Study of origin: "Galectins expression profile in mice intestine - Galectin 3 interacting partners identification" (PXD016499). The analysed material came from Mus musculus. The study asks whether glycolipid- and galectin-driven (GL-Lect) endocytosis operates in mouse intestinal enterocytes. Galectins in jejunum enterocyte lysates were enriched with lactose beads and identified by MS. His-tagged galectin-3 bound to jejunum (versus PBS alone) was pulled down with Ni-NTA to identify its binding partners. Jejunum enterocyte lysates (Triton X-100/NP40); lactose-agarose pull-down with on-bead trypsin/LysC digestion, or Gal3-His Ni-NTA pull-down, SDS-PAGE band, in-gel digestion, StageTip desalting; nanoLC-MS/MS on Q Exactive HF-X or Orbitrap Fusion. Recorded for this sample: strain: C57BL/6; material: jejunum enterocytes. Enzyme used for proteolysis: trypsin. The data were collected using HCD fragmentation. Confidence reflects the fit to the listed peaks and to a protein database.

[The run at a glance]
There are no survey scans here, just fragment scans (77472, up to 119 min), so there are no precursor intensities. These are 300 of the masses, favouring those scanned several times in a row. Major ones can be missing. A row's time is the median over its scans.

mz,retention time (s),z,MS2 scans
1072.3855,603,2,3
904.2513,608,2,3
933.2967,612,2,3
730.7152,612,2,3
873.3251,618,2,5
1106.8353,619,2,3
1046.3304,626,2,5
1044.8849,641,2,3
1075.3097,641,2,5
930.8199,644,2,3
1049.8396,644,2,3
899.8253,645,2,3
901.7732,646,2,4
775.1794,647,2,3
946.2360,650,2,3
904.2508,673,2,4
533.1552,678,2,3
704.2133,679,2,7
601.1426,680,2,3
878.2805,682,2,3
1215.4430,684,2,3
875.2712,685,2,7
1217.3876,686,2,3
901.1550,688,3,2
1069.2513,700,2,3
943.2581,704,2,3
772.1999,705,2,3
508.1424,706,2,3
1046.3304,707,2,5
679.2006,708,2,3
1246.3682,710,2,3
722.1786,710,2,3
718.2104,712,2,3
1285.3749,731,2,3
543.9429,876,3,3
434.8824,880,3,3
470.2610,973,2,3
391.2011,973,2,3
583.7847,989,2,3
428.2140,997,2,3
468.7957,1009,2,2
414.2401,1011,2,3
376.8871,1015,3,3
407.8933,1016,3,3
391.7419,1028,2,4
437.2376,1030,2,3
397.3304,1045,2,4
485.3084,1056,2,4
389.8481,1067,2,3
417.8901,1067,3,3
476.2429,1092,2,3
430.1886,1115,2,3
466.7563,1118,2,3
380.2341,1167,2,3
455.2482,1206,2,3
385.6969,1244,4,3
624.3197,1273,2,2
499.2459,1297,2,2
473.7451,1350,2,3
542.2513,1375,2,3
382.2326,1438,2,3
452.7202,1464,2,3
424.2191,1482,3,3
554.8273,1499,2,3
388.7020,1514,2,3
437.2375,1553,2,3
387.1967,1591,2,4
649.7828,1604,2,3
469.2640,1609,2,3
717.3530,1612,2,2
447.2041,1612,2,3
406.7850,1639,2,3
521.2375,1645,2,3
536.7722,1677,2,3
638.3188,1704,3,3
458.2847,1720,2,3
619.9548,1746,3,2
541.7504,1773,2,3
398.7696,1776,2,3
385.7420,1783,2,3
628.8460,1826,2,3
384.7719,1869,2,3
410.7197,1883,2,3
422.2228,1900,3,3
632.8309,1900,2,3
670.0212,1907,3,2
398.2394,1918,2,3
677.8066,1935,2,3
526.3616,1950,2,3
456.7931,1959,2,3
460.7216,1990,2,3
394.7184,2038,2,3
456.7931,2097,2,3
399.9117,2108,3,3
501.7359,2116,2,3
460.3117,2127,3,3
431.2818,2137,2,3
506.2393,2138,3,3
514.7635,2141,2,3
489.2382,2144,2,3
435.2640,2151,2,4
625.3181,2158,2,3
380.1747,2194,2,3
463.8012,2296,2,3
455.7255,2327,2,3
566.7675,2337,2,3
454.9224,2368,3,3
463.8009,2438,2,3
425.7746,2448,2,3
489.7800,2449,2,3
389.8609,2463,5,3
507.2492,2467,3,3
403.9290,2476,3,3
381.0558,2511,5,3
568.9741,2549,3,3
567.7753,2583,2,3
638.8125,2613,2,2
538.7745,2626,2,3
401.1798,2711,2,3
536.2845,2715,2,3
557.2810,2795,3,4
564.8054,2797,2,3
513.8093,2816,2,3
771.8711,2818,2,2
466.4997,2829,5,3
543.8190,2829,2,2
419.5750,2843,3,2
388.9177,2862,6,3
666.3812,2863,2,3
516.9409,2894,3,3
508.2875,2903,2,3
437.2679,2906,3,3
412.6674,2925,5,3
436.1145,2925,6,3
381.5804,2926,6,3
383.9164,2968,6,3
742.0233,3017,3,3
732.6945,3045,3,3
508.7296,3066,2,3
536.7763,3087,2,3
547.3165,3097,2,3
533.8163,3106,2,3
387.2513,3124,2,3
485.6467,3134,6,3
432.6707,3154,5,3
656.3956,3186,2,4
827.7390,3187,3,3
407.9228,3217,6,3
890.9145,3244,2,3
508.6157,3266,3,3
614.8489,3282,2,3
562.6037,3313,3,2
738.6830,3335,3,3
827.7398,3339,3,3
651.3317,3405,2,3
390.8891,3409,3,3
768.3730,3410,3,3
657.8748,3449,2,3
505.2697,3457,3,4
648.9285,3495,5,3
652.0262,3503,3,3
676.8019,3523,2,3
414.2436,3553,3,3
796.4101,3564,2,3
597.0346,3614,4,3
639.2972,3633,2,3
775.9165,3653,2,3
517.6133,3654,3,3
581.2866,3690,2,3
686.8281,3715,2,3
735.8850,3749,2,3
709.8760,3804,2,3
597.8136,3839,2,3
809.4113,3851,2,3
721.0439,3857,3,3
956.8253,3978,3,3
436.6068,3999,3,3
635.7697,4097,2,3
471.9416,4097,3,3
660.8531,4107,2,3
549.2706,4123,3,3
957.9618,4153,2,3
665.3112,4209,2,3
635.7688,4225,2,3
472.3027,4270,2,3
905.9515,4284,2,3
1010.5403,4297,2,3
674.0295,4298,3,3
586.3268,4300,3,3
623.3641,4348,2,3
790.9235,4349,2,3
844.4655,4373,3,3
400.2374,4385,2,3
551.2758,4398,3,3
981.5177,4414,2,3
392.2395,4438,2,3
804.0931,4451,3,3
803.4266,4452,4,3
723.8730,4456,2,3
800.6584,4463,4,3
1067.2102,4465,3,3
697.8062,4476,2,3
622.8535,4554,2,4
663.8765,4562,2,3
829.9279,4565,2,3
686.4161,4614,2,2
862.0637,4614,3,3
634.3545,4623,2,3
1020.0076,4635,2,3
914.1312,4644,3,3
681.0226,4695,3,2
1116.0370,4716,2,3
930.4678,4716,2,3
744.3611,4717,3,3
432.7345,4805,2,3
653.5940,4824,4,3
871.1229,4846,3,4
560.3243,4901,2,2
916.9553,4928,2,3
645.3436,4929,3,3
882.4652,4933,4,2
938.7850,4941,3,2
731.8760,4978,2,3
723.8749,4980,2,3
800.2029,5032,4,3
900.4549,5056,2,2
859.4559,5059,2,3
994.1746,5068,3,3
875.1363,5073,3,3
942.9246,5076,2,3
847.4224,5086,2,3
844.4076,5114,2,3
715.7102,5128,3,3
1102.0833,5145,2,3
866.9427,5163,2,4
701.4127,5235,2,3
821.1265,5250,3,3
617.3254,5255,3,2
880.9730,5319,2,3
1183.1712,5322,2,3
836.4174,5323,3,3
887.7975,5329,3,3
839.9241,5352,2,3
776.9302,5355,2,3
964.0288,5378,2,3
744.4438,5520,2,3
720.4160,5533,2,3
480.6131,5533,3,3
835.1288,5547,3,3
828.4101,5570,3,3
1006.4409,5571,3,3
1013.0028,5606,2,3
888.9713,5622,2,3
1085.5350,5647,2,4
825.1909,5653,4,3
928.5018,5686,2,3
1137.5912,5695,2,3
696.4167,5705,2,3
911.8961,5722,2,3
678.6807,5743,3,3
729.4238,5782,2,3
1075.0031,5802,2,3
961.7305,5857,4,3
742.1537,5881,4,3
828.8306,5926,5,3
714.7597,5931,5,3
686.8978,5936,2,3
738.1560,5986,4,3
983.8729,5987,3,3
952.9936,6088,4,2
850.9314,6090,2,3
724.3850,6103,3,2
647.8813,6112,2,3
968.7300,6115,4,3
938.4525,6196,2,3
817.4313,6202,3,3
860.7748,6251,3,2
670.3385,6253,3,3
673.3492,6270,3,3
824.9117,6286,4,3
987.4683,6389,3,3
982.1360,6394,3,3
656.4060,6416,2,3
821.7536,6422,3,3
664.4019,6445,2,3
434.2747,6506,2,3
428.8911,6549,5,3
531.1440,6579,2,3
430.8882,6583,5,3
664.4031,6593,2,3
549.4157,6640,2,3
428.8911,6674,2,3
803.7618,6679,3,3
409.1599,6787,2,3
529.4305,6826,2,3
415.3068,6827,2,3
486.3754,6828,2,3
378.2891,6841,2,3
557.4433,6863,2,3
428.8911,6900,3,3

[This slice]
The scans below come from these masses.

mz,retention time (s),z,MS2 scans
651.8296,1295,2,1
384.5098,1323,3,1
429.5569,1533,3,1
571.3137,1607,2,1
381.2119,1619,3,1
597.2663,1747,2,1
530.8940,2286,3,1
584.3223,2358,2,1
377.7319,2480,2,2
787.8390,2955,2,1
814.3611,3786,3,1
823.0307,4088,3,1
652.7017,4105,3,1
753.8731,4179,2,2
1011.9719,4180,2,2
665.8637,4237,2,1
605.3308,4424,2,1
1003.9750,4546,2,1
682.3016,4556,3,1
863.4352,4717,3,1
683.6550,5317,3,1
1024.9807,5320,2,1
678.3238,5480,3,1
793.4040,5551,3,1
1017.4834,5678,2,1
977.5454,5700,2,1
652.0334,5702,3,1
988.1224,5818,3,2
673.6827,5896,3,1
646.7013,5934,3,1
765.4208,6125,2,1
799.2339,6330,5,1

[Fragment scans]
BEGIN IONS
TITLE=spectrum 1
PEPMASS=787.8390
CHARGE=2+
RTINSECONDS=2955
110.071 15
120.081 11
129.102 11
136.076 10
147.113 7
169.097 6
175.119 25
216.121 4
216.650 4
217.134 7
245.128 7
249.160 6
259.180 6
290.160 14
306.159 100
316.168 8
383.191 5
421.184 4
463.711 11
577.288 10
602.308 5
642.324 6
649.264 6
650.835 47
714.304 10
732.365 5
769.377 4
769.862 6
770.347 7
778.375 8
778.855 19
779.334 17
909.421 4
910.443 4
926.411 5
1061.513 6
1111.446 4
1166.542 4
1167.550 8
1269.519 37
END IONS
Peak identities:
y1 +R: 175.119
y2 +M: 306.159
y3 +D: 421.184
y4 +R: 577.288
y7 +AYD: 926.411
y7++: 463.711
y12++: 714.304
b2 +FP: 245.128
b3 +A: 316.168
b6 +MSD: 649.264
b11: 1269.519
y9-NH3: 1111.446
a2: 217.134
int. PA: 169.097
Imm-F: 120.081
Imm-Y: 136.076
Candidate: FPAMSDAYDRDMR (prob. 99%)

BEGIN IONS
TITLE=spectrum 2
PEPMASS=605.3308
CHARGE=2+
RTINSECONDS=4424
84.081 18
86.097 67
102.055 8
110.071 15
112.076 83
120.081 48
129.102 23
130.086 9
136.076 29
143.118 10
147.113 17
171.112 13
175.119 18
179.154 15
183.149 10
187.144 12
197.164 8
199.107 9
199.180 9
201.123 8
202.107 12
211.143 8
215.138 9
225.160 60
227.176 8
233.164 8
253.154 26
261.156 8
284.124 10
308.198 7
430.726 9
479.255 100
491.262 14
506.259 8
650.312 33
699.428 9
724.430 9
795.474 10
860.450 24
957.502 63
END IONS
Peak identities: nothing assigned
Candidate: unassigned

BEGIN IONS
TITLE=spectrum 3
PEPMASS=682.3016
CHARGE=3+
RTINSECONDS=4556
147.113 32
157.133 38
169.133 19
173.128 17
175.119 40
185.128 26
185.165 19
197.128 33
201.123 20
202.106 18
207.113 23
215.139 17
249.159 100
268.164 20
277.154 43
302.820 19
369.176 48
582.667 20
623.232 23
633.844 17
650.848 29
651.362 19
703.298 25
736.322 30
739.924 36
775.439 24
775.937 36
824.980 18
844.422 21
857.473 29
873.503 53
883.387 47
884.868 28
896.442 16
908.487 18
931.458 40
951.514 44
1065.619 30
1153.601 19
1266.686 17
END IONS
Peak identities:
y1 +K: 147.113
y7: 896.442
y12++: 703.298
y15++ +AYE: 884.868
b2 +LY: 277.154
a2: 249.159
int. PSD(+37.95)TAL: 623.232
Candidate: LYAYEPSDTALLYDNMK, carrying a calcium ion in place of two protons (+37.947 Da) at an undetermined site (prob. 25%)

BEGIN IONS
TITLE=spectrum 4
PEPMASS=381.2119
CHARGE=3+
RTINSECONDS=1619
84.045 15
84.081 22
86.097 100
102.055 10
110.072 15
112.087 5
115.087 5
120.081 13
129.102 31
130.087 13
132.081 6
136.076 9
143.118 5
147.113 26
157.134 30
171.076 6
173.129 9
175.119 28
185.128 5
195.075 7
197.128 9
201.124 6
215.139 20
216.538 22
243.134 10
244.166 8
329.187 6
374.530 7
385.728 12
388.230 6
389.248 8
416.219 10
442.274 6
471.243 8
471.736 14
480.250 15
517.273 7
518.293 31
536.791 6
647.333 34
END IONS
Peak identities:
y1 +K: 147.113
y5++: 329.187
y6++ +L: 385.728
y7++ +L: 442.274
y1-H2O: 129.102
y1-NH3: 130.087
a1: 102.055
Imm-E-H2O: 84.045
Imm-K-NH3: 84.081
Imm-L/I: 86.097
Imm-R-NH3: 112.087
Candidate: EELLRPQEK (prob. 99%)

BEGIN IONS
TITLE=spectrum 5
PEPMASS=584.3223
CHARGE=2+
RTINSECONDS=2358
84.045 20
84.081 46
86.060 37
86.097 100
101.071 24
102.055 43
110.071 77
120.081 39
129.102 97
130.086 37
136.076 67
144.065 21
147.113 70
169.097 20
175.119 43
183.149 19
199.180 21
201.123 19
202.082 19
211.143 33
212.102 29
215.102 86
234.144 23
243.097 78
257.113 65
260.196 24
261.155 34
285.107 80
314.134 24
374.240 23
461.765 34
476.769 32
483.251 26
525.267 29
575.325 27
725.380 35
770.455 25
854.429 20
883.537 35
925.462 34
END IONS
Peak identities:
y1 +K: 147.113
y6: 770.455
y7 +L: 883.537
b2 +(+26.02)-EE: 285.107
y1-H2O: 129.102
y1-NH3: 130.086
y4-H2O: 483.251
a2: 257.113
parent-H2O++: 575.325
Imm-E-H2O: 84.045
Imm-K-NH3: 84.081
Imm-L/I: 86.097
Imm-Q: 101.071
Imm-E: 102.055
Candidate: (+26.02)-EELLRPQEK (prob. 35%)

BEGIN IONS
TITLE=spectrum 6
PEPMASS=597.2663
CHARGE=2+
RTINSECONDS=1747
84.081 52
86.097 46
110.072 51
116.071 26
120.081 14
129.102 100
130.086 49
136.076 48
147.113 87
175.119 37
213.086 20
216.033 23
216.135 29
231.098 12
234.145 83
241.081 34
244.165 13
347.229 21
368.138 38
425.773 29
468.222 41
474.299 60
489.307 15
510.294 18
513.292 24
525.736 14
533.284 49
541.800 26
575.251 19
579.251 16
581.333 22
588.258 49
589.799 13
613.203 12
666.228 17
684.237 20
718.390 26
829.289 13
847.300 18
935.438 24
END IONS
Peak identities:
y1 +K: 147.113
y2 +S: 234.145
y3 +L: 347.229
y4 +Y: 510.294
y5 +A: 581.333
y6 +H: 718.390
y8 +GC(+57.02): 935.438
y8++: 468.222
y9++ +D: 525.736
b5: 613.203
b6 +A: 684.237
b7 +Y: 847.300
y1-H2O: 129.102
y1-NH3: 130.086
y2-H2O: 216.135
b2-H2O: 241.081
b6-H2O: 666.228
b7-H2O: 829.289
a1: 116.071
a2: 231.098
parent-H2O++: 588.258
Imm-K-NH3: 84.081
Imm-L/I: 86.097
Imm-H: 110.072
Imm-Y: 136.076
Candidate: (+42.01)-TDGC(+57.02)HAYLSK (prob. 90%)

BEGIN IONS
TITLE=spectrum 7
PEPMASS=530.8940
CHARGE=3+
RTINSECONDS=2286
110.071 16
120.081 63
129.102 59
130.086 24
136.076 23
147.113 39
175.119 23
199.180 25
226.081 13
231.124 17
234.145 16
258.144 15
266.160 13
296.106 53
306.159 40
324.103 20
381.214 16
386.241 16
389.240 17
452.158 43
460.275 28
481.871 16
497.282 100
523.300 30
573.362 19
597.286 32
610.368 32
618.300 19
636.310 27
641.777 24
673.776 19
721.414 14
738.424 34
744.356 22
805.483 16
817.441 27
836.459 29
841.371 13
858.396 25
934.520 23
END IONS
Peak identities:
y1 +R: 175.119
y2 +M: 306.159
y11++: 673.776
y12+++ +P: 481.871
y11-CH4SO++: 641.777
Imm-F: 120.081
Imm-Y: 136.076
Candidate: FPAM(+15.99)SDAYDRDMR (prob. 90%)
Likely interfering peptide: KHPDASVNFSEFSK, 3+, precursor 531.60. Ions: y1 147.113, y2 234.145, b2 266.160, y3 381.214, y5 597.286, b6 636.310, y6 744.356, y7 858.396

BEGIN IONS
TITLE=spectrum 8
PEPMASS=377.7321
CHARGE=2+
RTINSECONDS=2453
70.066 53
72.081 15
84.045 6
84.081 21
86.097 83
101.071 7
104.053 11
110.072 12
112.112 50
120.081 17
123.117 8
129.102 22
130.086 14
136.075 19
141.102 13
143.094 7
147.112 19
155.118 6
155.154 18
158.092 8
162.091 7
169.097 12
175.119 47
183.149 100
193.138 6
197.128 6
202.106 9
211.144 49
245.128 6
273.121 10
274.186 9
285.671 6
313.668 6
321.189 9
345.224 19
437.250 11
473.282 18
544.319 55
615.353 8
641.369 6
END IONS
Peak identities:
y1 +R: 175.119
y3 +GI: 345.224
y4 +Q: 473.282
y5 +A: 544.319
y6 +A: 615.353
b2 +(+26.02)-IA: 211.144
y1-NH3: 158.092
a1: 112.112
a2: 183.149
Imm-Q-NH3: 84.045
Imm-L/I: 86.097
Imm-Q: 101.071
Candidate: (+26.02)-IAAQGIR (prob. 80%)

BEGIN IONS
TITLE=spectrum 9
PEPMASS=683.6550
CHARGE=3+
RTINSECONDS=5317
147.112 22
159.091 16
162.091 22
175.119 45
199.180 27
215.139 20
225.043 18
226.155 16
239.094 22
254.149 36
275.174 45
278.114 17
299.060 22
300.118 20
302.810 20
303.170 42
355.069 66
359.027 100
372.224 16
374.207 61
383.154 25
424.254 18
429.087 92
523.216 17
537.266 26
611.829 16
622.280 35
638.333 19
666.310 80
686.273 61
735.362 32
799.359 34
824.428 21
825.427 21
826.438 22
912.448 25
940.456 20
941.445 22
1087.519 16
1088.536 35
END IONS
Peak identities:
y1 +K: 147.112
y4 +DNM(+15.99): 523.216
y5 +Y: 686.273
y6 +L: 799.359
y7 +L: 912.448
b2 +(+26.02)-LY: 303.170
b3 +A: 374.207
b4 +Y: 537.266
b5 +E: 666.310
y5-CH4SO: 622.280
y6-CH4SO: 735.362
a2: 275.174
int. PSD: 300.118
Candidate: (+26.02)-LYAYEPSDTALLYDNM(+15.99)K (prob. 90%)

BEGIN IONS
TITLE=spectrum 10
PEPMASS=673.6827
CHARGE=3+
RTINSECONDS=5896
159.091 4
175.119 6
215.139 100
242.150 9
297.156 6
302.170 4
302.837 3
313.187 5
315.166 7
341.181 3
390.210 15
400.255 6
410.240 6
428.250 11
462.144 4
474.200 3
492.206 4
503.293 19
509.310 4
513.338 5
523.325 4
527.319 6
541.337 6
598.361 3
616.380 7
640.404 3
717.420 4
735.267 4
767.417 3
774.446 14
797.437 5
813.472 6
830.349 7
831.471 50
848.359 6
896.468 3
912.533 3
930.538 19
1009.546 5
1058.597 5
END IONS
Peak identities:
y1 +R: 175.119
y4 +GSA: 390.210
y5 +I: 503.293
y6 +I: 616.380
y7 +T: 717.420
y8 +G: 774.446
y9 +G: 831.471
y10 +V: 930.538
y11 +Q: 1058.597
b3 +WDC(+57.02): 462.144
b7: 848.359
y6-H2O: 598.361
y10-H2O: 912.533
b7-H2O: 830.349
int. LQ: 242.150
Imm-W: 159.091
Candidate: WDC(+57.02)VSSILQVGGTIIGSAR (prob. 99%)
Likely interfering peptide: LGGSLIVAFEGSPV, 2+, precursor 673.37. Ions: y2 215.139, y3 302.170, b4 315.166, b5 428.250, b6 541.337, b7 640.404

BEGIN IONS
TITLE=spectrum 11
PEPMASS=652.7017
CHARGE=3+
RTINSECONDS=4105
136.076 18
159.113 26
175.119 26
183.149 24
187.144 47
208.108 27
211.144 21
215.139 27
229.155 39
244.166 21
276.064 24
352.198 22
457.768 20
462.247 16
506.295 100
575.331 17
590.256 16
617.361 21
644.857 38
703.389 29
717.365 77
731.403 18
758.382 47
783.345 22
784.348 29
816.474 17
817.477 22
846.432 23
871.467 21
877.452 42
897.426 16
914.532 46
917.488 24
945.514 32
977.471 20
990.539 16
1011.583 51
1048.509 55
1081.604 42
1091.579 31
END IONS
Peak identities:
y1 +R: 175.119
y5: 617.361
y7 +TV: 817.477
y8 +P: 914.532
y8++: 457.768
y9 +P: 1011.583
y9++: 506.295
b5: 462.247
b6 +L: 575.331
b7 +Q: 703.389
b7++: 352.198
b8 +L: 816.474
b9 +E: 945.514
Candidate: PGVHALQLEPPTVVETLR (prob. 99%)

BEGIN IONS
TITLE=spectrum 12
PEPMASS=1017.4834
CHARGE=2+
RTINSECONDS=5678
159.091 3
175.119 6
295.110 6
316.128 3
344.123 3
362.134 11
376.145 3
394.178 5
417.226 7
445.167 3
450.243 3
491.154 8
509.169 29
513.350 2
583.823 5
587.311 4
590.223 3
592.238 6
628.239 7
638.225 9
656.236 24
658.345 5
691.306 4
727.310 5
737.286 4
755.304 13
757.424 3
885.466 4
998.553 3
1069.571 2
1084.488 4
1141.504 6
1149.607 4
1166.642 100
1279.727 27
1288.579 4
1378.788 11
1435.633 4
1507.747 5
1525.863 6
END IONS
Peak identities:
y1 +R: 175.119
y8: 1084.488
y9 +G: 1141.504
y10 +F: 1288.579
y11 +F: 1435.633
Imm-W: 159.091
Candidate: LAWEVFFGPC(+57.02)TPYQYR (prob. 90%)

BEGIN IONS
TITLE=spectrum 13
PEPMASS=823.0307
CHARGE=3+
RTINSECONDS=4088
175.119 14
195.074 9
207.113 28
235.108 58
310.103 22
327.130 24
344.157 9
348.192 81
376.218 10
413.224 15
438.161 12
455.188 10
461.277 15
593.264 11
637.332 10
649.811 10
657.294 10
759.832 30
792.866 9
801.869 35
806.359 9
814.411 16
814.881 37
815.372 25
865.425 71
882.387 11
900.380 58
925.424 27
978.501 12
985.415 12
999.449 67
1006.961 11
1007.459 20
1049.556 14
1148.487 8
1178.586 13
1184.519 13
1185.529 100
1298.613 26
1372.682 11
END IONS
Peak identities:
y3 +TQK: 376.218
y5 +NF: 637.332
y7 +PM: 865.425
y8 +L: 978.501
y9 +A: 1049.556
y10 +E: 1178.586
y12 +GH: 1372.682
y16++: 925.424
y17++ +Y: 1006.961
b3 +(+26.02)-QGD: 327.130
b4 +Q: 455.188
y11-NH3: 1298.613
y11-NH3++: 649.811
y20-NH3++: 1148.487
b2-NH3: 195.074
b3-NH3: 310.103
b4-NH3: 438.161
int. ALPM: 413.224
y17++ isotope: 1007.459
Candidate: (+26.02)-QGDQYSC(+57.02)MVGHEALPMNFTQK (prob. 80%)

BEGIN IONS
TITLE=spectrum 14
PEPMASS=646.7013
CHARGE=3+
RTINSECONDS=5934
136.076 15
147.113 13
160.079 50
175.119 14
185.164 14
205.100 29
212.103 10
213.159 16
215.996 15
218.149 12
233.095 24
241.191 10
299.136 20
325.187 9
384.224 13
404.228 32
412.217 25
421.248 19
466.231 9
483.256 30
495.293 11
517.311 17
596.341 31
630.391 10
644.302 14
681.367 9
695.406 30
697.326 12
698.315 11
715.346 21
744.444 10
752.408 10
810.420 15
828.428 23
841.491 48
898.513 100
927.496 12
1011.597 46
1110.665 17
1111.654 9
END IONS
Peak identities:
y1 +K: 147.113
y2 +A: 218.149
y3 +W: 404.228
y4 +L: 517.311
y5 +L: 630.391
y6 +N: 744.444
y7 +P: 841.491
y7++: 421.248
y8 +G: 898.513
y9 +L: 1011.597
y10 +V: 1110.665
b2 +MT: 233.095
b6: 644.302
b7 +A: 715.346
b8 +I: 828.428
b9 +V: 927.496
b7-H2O: 697.326
b7-NH3: 698.315
b8-H2O: 810.420
a2: 205.100
int. IV-CO: 185.164
int. PN: 212.103
int. IV: 213.159
int. PSN: 299.136
int. PNL: 325.187
int. PSNI: 412.217
int. PSNIA: 483.256
int. PSNIAI: 596.341
Candidate: MTPSNIAIVLGPNLLWAK (prob. 99%)

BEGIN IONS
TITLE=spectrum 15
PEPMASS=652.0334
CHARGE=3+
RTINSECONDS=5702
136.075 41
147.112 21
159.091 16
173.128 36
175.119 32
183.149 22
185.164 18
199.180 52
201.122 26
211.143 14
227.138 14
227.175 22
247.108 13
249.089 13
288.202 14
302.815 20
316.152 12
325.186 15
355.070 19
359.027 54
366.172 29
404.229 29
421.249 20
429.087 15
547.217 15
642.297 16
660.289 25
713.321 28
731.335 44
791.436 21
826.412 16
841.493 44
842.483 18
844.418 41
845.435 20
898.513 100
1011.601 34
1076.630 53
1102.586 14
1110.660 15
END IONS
Against scan 14, the neutral mass is about 16.00 Da heavier. Recurring here: that scan's y1, y3, y7, y7++, y8, y9 and y10. Shifted by that mass: scan 14's b2 to 249.089, b7 to 731.335, b8 to 844.418.
Peak identities:
y1 +K: 147.112
y3 +WA: 404.229
y7: 841.493
y7++: 421.249
y8 +G: 898.513
y9 +L: 1011.601
y10 +V: 1110.660
b2 +M(+15.99)T: 249.089
b5 +PSN: 547.217
b7 +IA: 731.335
b8 +I: 844.418
y2-NH3: 201.122
b6-H2O: 642.297
b7-H2O: 713.321
b8-H2O: 826.412
int. LL-CO: 199.180
int. LL: 227.175
int. PNL: 325.186
Imm-W: 159.091
Candidate: M(+15.99)TPSNIAIVLGPNLLWAK (prob. 99%)

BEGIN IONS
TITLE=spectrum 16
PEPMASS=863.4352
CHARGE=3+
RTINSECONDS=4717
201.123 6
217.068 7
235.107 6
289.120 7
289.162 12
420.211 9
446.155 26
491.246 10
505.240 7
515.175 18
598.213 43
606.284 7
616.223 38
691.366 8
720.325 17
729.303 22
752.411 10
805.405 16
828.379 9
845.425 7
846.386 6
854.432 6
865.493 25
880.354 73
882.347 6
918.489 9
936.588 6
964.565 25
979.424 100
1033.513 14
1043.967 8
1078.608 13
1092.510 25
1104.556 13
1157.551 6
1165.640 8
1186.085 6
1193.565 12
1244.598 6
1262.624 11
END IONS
Peak identities:
y4: 420.211
y5 +A: 491.246
y7 +SL: 691.366
y8 +N: 805.405
y9 +I: 918.489
y10 +D: 1033.513
y11 +A: 1104.556
y13 +GT: 1262.624
b6: 752.411
b7 +L: 865.493
b8 +V: 964.565
b9 +N: 1078.608
b10 +S: 1165.640
Candidate: RLFTFSLVNSC(+57.02)GTADINSLATDGK isolated at M+1 (prob. 99%)

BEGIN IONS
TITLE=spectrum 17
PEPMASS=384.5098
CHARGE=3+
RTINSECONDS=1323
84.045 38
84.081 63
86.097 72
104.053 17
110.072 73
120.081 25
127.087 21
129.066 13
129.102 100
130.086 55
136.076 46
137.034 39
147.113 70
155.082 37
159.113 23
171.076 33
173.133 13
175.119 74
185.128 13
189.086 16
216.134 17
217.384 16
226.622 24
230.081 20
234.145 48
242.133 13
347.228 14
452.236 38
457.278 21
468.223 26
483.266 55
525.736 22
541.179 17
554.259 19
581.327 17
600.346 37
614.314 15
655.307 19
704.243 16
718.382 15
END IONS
Relative to scan 6, the neutral mass is about 42.01 Da lighter. The peaks in common include that scan's y1, y2, y3, y5, y6, y8++ and y9++.
Peak identities:
y1 +K: 147.113
y2 +S: 234.145
y3 +L: 347.228
y5 +AY: 581.327
y6 +H: 718.382
y8++ +GC(+57.02): 468.223
y9++ +D: 525.736
y1-H2O: 129.102
y1-NH3: 130.086
y2-H2O: 216.134
a2: 189.086
Imm-K-NH3: 84.081
Imm-L/I: 86.097
Imm-H: 110.072
Imm-Y: 136.076
Candidate: TDGC(+57.02)HAYLSK (prob. 99%)

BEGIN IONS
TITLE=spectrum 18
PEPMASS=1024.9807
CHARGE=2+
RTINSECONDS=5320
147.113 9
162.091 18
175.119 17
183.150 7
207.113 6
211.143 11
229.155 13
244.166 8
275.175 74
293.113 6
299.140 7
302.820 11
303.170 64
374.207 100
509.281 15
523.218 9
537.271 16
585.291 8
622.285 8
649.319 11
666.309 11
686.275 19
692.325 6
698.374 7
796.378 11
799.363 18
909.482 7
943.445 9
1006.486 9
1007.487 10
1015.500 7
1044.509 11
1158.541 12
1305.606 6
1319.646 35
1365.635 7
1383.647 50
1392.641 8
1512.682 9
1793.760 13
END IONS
Same neutral mass as scan 9, in a different charge state and at about the same time. Shared peaks include that scan's b2, b3, b4, b5, y1, y4, y5 and y6.
Peak identities:
y1 +K: 147.113
y4 +DNM(+15.99): 523.218
y5 +Y: 686.275
y6 +L: 799.363
y12: 1383.647
y12++: 692.325
y13 +E: 1512.682
b2 +(+26.02)-LY: 303.170
b3 +A: 374.207
b4 +Y: 537.271
b5 +E: 666.309
y5-CH4SO: 622.285
y12-CH4SO: 1319.646
y12-H2O: 1365.635
a2: 275.175
int. YE: 293.113
int. PSDTAL: 585.291
Candidate: (+26.02)-LYAYEPSDTALLYDNM(+15.99)K (prob. 85%)

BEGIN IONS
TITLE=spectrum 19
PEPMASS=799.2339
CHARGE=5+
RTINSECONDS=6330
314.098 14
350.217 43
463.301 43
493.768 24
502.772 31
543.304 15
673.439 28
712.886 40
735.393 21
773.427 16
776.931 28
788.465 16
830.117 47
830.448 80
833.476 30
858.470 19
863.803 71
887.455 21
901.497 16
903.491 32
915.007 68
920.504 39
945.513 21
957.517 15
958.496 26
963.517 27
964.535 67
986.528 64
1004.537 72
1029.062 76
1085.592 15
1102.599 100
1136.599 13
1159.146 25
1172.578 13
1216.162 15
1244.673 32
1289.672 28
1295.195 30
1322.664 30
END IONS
Peak identities: nothing assigned
Candidate: unidentified

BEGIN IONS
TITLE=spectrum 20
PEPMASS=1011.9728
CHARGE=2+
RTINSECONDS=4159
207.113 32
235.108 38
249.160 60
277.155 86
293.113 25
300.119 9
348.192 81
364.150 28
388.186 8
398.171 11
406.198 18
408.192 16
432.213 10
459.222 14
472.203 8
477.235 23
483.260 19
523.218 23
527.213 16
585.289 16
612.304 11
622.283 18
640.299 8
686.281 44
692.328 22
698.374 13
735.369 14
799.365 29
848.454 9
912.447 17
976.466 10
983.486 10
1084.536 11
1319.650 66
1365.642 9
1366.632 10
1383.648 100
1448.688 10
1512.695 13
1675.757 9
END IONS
Against scan 9, the neutral mass is about 26.01 Da lighter. Recurring here: that scan's y4, y5, y6 and y7. Moved by the same mass: that scan's b2 to 277.155, b3 to 348.192, b5 to 640.299.
Peak identities:
y3 +NM(+15.99)K: 408.192
y4 +D: 523.218
y5 +Y: 686.281
y6 +L: 799.365
y7 +L: 912.447
y8 +A: 983.486
y9 +T: 1084.536
y12 +PSD: 1383.648
y12++: 692.328
y13 +E: 1512.695
y14 +Y: 1675.757
b2 +LY: 277.155
b3 +A: 348.192
b5 +YE: 640.299
y4-CH4SO: 459.222
y6-CH4SO: 735.369
y7-CH4SO: 848.454
y12-H2O: 1365.642
y12-NH3: 1366.632
y13-CH4SO: 1448.688
b5-H2O: 622.283
b12-H2O: 1319.650
a2: 249.160
a5: 612.304
int. YA-CO: 207.113
int. YA: 235.108
int. YE: 293.113
int. PSD: 300.119
int. AYE: 364.150
int. YAY: 398.171
int. PSDTA: 472.203
int. YAYE: 527.213
int. PSDTAL: 585.289
Candidate: LYAYEPSDTALLYDNM(+15.99)K (prob. 99%)

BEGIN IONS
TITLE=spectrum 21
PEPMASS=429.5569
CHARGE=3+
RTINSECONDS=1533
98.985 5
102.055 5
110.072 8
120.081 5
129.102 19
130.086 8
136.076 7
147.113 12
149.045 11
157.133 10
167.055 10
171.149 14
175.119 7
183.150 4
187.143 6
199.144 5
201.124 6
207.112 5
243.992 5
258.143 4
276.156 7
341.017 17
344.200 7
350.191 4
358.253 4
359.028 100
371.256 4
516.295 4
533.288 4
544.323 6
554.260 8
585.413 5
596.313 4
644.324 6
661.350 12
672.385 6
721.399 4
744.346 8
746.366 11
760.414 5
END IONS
Peak identities:
y1 +K: 147.113
y2 +E: 276.156
y4 +FM: 554.260
y1-H2O: 129.102
y1-NH3: 130.086
y2-H2O: 258.143
a1: 102.055
Imm-H: 110.072
Imm-F: 120.081
Candidate: EAHKAPVFMEK (prob. 90%)

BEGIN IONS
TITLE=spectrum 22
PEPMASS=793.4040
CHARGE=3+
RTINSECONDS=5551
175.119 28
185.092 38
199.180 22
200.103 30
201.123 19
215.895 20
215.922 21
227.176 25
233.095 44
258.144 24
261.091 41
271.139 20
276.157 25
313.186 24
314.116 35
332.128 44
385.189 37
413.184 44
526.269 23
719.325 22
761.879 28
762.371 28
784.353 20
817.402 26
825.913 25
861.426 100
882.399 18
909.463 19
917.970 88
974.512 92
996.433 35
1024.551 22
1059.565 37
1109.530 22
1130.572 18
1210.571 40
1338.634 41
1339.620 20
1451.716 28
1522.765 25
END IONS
Peak identities:
y2 +EK: 276.157
y6: 719.325
y7 +Y: 882.399
y8 +N: 996.433
y9 +I: 1109.530
y10 +T: 1210.571
y11 +Q: 1338.634
y12 +L: 1451.716
y13 +A: 1522.765
y13++: 761.879
y14++ +Q: 825.913
y15++ +A: 861.426
y16++ +I: 917.970
y17++ +L: 974.512
y19++ +AV: 1059.565
b2 +EM: 261.091
b3 +A: 332.128
y2-H2O: 258.144
y14-NH3++: 817.402
y16-NH3++: 909.463
b3-H2O: 314.116
b4-H2O: 413.184
b5-H2O: 526.269
a2: 233.095
int. LI-CO: 199.180
int. AQ: 200.103
int. LI: 227.176
int. AQA: 271.139
int. IAQ: 313.186
Candidate: EMAVLIAQALQTINYGRDDEK (prob. 99%)

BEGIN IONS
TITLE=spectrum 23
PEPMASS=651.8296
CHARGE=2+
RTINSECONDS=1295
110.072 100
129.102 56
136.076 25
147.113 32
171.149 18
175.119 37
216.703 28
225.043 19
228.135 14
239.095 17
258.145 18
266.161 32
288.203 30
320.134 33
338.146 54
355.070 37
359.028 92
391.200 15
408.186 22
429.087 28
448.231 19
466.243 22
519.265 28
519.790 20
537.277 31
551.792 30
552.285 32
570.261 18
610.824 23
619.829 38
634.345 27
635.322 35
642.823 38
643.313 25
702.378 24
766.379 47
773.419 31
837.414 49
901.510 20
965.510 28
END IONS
Peak identities:
y1 +K: 147.113
y4 +FM(+15.99)E: 570.261
y6 +PV: 766.379
y7 +A: 837.414
y8 +K: 965.510
y9++ +H: 551.792
b3 +EAH: 338.146
b4 +K: 466.243
b5 +A: 537.277
y1-H2O: 129.102
y2-H2O: 258.145
y6-CH4SO: 702.378
y7-CH4SO: 773.419
y8-CH4SO: 901.510
y9-CH4SO++: 519.790
b3-H2O: 320.134
b4-H2O: 448.231
b5-H2O: 519.265
parent-CH4SO++: 619.829
parent-H2O++: 642.823
parent-NH3++: 643.313
int. HK: 266.161
Imm-H: 110.072
Candidate: EAHKAPVFM(+15.99)EK (prob. 99%)

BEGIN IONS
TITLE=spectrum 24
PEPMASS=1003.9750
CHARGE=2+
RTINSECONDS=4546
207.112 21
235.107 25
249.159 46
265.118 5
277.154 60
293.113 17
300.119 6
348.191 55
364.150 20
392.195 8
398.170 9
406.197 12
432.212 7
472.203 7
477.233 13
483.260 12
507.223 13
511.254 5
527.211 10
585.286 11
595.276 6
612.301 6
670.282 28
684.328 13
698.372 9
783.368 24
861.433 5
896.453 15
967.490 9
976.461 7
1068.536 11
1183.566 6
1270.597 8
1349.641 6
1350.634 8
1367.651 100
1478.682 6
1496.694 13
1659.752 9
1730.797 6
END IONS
Compared with scan 20, the neutral mass is about 16.00 Da lighter. The peaks in common include that scan's b2 and b3. Shifted by that mass: scan 20's y3 to 392.195, y4 to 507.223, y5 to 670.282, y6 to 783.368, y7 to 896.453.
Peak identities:
y3 +NMK: 392.195
y4 +D: 507.223
y5 +Y: 670.282
y6 +L: 783.368
y7 +L: 896.453
y8 +A: 967.490
y9 +T: 1068.536
y10 +D: 1183.566
y11 +S: 1270.597
y12 +P: 1367.651
y12++: 684.328
y13 +E: 1496.694
y14 +Y: 1659.752
y15 +A: 1730.797
b2 +LY: 277.154
b3 +A: 348.191
b4 +Y: 511.254
y12-H2O: 1349.641
y12-NH3: 1350.634
y13-H2O: 1478.682
a2: 249.159
a4: 483.260
int. YA-CO: 207.112
int. YA: 235.107
int. YE-CO: 265.118
int. YE: 293.113
int. PSD: 300.119
int. AYE: 364.150
int. YAY: 398.170
int. PSDTA: 472.203
int. YAYE: 527.211
int. PSDTAL: 585.286
Candidate: LYAYEPSDTALLYDNMK (prob. 99%)

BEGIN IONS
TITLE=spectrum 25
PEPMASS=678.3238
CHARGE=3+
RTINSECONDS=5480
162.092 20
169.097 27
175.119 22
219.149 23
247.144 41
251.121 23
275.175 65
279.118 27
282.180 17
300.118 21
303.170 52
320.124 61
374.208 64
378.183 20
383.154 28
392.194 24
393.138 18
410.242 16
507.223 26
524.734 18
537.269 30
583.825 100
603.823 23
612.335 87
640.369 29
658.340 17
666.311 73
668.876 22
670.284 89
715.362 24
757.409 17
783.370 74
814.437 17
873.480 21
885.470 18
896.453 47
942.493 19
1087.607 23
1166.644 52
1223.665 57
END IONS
Against scan 9, this peptide measures about 15.99 Da lighter. Recurring here: scan 9's b2, b3, b4 and b5. Moved by the same mass: that scan's y4 to 507.223, y5 to 670.284, y6 to 783.370, y7 to 896.453.
Peak identities:
y3 +NMK: 392.194
y4 +D: 507.223
y5 +Y: 670.284
y6 +L: 783.370
y7 +L: 896.453
b2 +(+26.02)-LY: 303.170
b3 +A: 374.208
b4 +Y: 537.269
b5 +E: 666.311
a2: 275.175
int. PSD: 300.118
int. YDN: 393.138
Candidate: (+26.02)-LYAYEPSDTALLYDNMK (prob. 90%)

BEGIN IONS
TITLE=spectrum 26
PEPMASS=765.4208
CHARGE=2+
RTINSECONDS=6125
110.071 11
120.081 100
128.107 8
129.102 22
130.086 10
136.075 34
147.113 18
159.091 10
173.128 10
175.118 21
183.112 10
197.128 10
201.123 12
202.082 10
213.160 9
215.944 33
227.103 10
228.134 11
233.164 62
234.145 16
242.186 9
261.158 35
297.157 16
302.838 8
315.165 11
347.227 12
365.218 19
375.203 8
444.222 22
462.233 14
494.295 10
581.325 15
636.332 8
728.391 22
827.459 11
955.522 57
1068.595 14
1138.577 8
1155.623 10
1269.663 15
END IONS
Peak identities:
y1 +K: 147.113
y2 +S: 234.145
y3 +I: 347.227
y4 +F: 494.295
y5 +S: 581.325
y6 +F: 728.391
y7 +V: 827.459
y9 +GA: 955.522
y10 +L: 1068.595
y11 +S: 1155.623
y12 +N: 1269.663
b2 +FL: 261.158
b3 +N: 375.203
b4 +S: 462.233
y1-H2O: 129.102
y1-NH3: 130.086
b4-H2O: 444.222
a2: 233.164
int. SL-CO: 173.128
int. SL-H2O: 183.112
int. SL: 201.123
int. NS: 202.082
int. LN: 228.134
int. LNS-H2O: 297.157
int. LNS: 315.165
Imm-F: 120.081
Candidate: FLNSLGAVFSFISK (prob. 99%)

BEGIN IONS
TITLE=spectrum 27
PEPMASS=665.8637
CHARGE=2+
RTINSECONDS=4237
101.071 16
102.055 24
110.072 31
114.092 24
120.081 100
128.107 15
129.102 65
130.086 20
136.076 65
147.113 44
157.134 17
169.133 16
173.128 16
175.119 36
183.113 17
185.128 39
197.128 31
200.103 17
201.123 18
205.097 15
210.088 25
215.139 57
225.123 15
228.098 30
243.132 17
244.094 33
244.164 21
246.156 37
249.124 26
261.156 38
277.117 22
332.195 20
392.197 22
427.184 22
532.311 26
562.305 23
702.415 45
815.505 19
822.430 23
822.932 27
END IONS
Peak identities:
y1 +K: 147.113
y3 +GG: 261.156
y4 +A: 332.195
y6 +SI: 532.311
y8 +GI: 702.415
y9 +L: 815.505
b2 +EL: 243.132
y1-H2O: 129.102
y1-NH3: 130.086
b2-H2O: 225.123
b4-H2O: 427.184
a1: 102.055
a2: 215.139
Candidate: ELSDALGISIAGGK (prob. 99%)

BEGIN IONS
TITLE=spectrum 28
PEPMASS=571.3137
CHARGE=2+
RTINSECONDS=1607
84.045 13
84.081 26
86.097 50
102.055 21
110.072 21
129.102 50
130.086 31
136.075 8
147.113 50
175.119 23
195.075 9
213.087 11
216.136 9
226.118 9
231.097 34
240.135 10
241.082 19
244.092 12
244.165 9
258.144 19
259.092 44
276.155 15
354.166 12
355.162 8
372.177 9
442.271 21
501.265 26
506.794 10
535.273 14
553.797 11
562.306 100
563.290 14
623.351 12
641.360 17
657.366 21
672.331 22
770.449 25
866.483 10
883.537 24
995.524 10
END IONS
Peak identities:
y1 +K: 147.113
y2 +E: 276.155
y4 +PQ: 501.265
y5 +R: 657.366
y6 +L: 770.449
y7 +L: 883.537
y7++: 442.271
y8++ +E: 506.794
b2 +EE: 259.092
b3 +L: 372.177
b5 +LR: 641.360
b7 +PQ: 866.483
b8 +E: 995.524
y1-H2O: 129.102
y1-NH3: 130.086
y2-H2O: 258.144
b2-H2O: 241.082
b3-H2O: 354.166
b5-H2O: 623.351
a1: 102.055
a2: 231.097
parent-H2O++: 562.306
int. PQ: 226.118
int. PQE: 355.162
Imm-E-H2O: 84.045
Imm-K-NH3: 84.081
Imm-L/I: 86.097
Candidate: EELLRPQEK (prob. 99%)

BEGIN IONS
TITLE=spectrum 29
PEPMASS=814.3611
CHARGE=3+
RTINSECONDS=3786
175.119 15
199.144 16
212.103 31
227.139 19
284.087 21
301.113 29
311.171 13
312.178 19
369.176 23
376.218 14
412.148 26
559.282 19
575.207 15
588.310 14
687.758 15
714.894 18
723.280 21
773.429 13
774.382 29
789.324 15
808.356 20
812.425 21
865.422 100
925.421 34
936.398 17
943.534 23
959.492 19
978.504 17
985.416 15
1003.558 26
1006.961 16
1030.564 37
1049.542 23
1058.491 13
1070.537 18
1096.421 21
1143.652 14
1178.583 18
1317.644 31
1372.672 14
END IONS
Peak identities:
y3 +TQK: 376.218
y7: 865.422
y8 +L: 978.504
y9 +A: 1049.542
y10 +E: 1178.583
y12 +GH: 1372.672
y16++: 925.421
y17++ +Y: 1006.961
b3 +QGD: 301.113
b3-NH3: 284.087
b4-NH3: 412.148
b5-NH3: 575.207
b12-H2O++: 687.758
b13-H2O++: 723.280
parent-H2O+++: 808.356
Candidate: QGDQYSC(+57.02)MVGHEALPMNFTQK (prob. 90%)

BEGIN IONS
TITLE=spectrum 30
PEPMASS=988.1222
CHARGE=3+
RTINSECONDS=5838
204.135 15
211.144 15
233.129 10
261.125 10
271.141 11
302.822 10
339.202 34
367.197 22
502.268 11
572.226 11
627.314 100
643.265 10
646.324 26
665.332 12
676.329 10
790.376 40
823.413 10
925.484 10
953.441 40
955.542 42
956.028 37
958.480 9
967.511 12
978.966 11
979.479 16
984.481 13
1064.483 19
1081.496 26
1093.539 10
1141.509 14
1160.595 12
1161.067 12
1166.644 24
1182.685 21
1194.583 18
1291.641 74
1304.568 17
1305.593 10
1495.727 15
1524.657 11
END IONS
Peak identities:
y2 +GK: 204.135
y3 +Y: 367.197
y5 +PY: 627.314
y6 +Y: 790.376
y7 +Y: 953.441
y8 +Q: 1081.496
y9 +L: 1194.583
y10 +P: 1291.641
y10++: 646.324
y12 +GF: 1495.727
b3 +VGN: 271.141
b6 +IEY: 676.329
b7 +F: 823.413
b11: 1141.509
b12 +Y: 1304.568
b14 +YG: 1524.657
y8-NH3: 1064.483
int. PL: 211.144
int. YP-CO: 233.129
int. YP: 261.125
int. PLQ: 339.202
int. PLQY: 502.268
int. PLQYY: 665.332
Candidate: VGNIEYFGM(+15.99)GGYYGFPLQYYPYYGK (prob. 99%)

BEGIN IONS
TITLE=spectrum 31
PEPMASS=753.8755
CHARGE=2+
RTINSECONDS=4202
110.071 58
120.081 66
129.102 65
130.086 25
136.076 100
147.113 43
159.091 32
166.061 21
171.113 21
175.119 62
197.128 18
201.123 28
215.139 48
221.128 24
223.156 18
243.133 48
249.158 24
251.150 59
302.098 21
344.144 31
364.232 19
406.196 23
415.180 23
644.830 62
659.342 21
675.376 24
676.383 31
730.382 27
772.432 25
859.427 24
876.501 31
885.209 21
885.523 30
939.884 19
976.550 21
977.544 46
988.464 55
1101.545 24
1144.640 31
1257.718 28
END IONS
Peak identities:
y1 +R: 175.119
y5: 659.342
y6 +A: 730.382
y7 +E: 859.427
y8 +E: 988.464
y9 +I: 1101.545
b2 +EL: 243.133
b3 +Y: 406.196
a2: 215.139
Imm-Y: 136.076
Candidate: ELYIEEALQNER (prob. 99%)
Likely interfering peptide: IHISVSEPIIPFR, 2+, precursor 754.43. Ions: b2 251.150, b3 364.232, b9 976.550, y10 1144.640, y11 1257.718

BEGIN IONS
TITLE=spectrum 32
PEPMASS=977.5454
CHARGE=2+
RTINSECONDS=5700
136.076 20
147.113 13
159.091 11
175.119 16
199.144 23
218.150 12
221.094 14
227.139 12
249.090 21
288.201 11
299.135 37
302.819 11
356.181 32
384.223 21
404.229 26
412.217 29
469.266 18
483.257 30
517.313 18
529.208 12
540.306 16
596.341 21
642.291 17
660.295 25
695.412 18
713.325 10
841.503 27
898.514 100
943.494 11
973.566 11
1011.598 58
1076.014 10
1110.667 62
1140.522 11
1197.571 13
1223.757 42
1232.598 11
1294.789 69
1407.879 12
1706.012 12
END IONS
The same neutral mass as scan 15, at another charge and at about the same time. Shared peaks include scan 15's b2, y1, y3, y8, y9 and y10.
Peak identities:
y1 +K: 147.113
y2 +A: 218.150
y3 +W: 404.229
y4 +L: 517.313
y8: 898.514
y9 +L: 1011.598
y10 +V: 1110.667
y11 +I: 1223.757
y12 +A: 1294.789
y13 +I: 1407.879
y16 +PSN: 1706.012
b2 +M(+15.99)T: 249.090
b6: 660.295
b9 +AIV: 943.494
b5-H2O: 529.208
b6-H2O: 642.291
b7-H2O: 713.325
a2: 221.094
int. PSN: 299.135
int. PSNI: 412.217
int. PSNIA: 483.257
int. PSNIAI: 596.341
Imm-W: 159.091
Candidate: M(+15.99)TPSNIAIVLGPNLLWAK (prob. 99%)

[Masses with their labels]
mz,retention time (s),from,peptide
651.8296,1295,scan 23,EAHKAPVFM(+15.99)EK
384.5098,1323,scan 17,TDGC(+57.02)HAYLSK
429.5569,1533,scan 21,EAHKAPVFMEK
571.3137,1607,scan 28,EELLRPQEK
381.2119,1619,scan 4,EELLRPQEK
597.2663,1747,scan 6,(+42.01)-TDGC(+57.02)HAYLSK
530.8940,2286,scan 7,FPAM(+15.99)SDAYDRDMR
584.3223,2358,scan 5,(+26.02)-EELLRPQEK (only a guess)
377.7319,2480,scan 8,(+26.02)-IAAQGIR (uncertain)
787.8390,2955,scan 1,FPAMSDAYDRDMR
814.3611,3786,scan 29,QGDQYSC(+57.02)MVGHEALPMNFTQK
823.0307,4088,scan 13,(+26.02)-QGDQYSC(+57.02)MVGHEALPMNFTQK (uncertain)
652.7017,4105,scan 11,PGVHALQLEPPTVVETLR
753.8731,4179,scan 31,ELYIEEALQNER
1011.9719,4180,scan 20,LYAYEPSDTALLYDNM(+15.99)K
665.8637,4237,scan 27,ELSDALGISIAGGK
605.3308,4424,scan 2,no label
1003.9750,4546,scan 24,LYAYEPSDTALLYDNMK
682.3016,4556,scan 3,LYAYEPSDTALLYDNMK with a calcium ion in place of two protons (+37.947 Da) (unlocalised) (only a guess)
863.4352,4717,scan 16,RLFTFSLVNSC(+57.02)GTADINSLATDGK isolated at M+1
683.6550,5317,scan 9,(+26.02)-LYAYEPSDTALLYDNM(+15.99)K
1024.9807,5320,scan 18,(+26.02)-LYAYEPSDTALLYDNM(+15.99)K
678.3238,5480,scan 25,(+26.02)-LYAYEPSDTALLYDNMK
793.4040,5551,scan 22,EMAVLIAQALQTINYGRDDEK
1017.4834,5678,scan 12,LAWEVFFGPC(+57.02)TPYQYR
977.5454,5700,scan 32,M(+15.99)TPSNIAIVLGPNLLWAK
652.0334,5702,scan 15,M(+15.99)TPSNIAIVLGPNLLWAK
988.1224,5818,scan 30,VGNIEYFGM(+15.99)GGYYGFPLQYYPYYGK
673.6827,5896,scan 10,WDC(+57.02)VSSILQVGGTIIGSAR
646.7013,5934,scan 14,MTPSNIAIVLGPNLLWAK
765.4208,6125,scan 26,FLNSLGAVFSFISK
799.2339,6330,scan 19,no label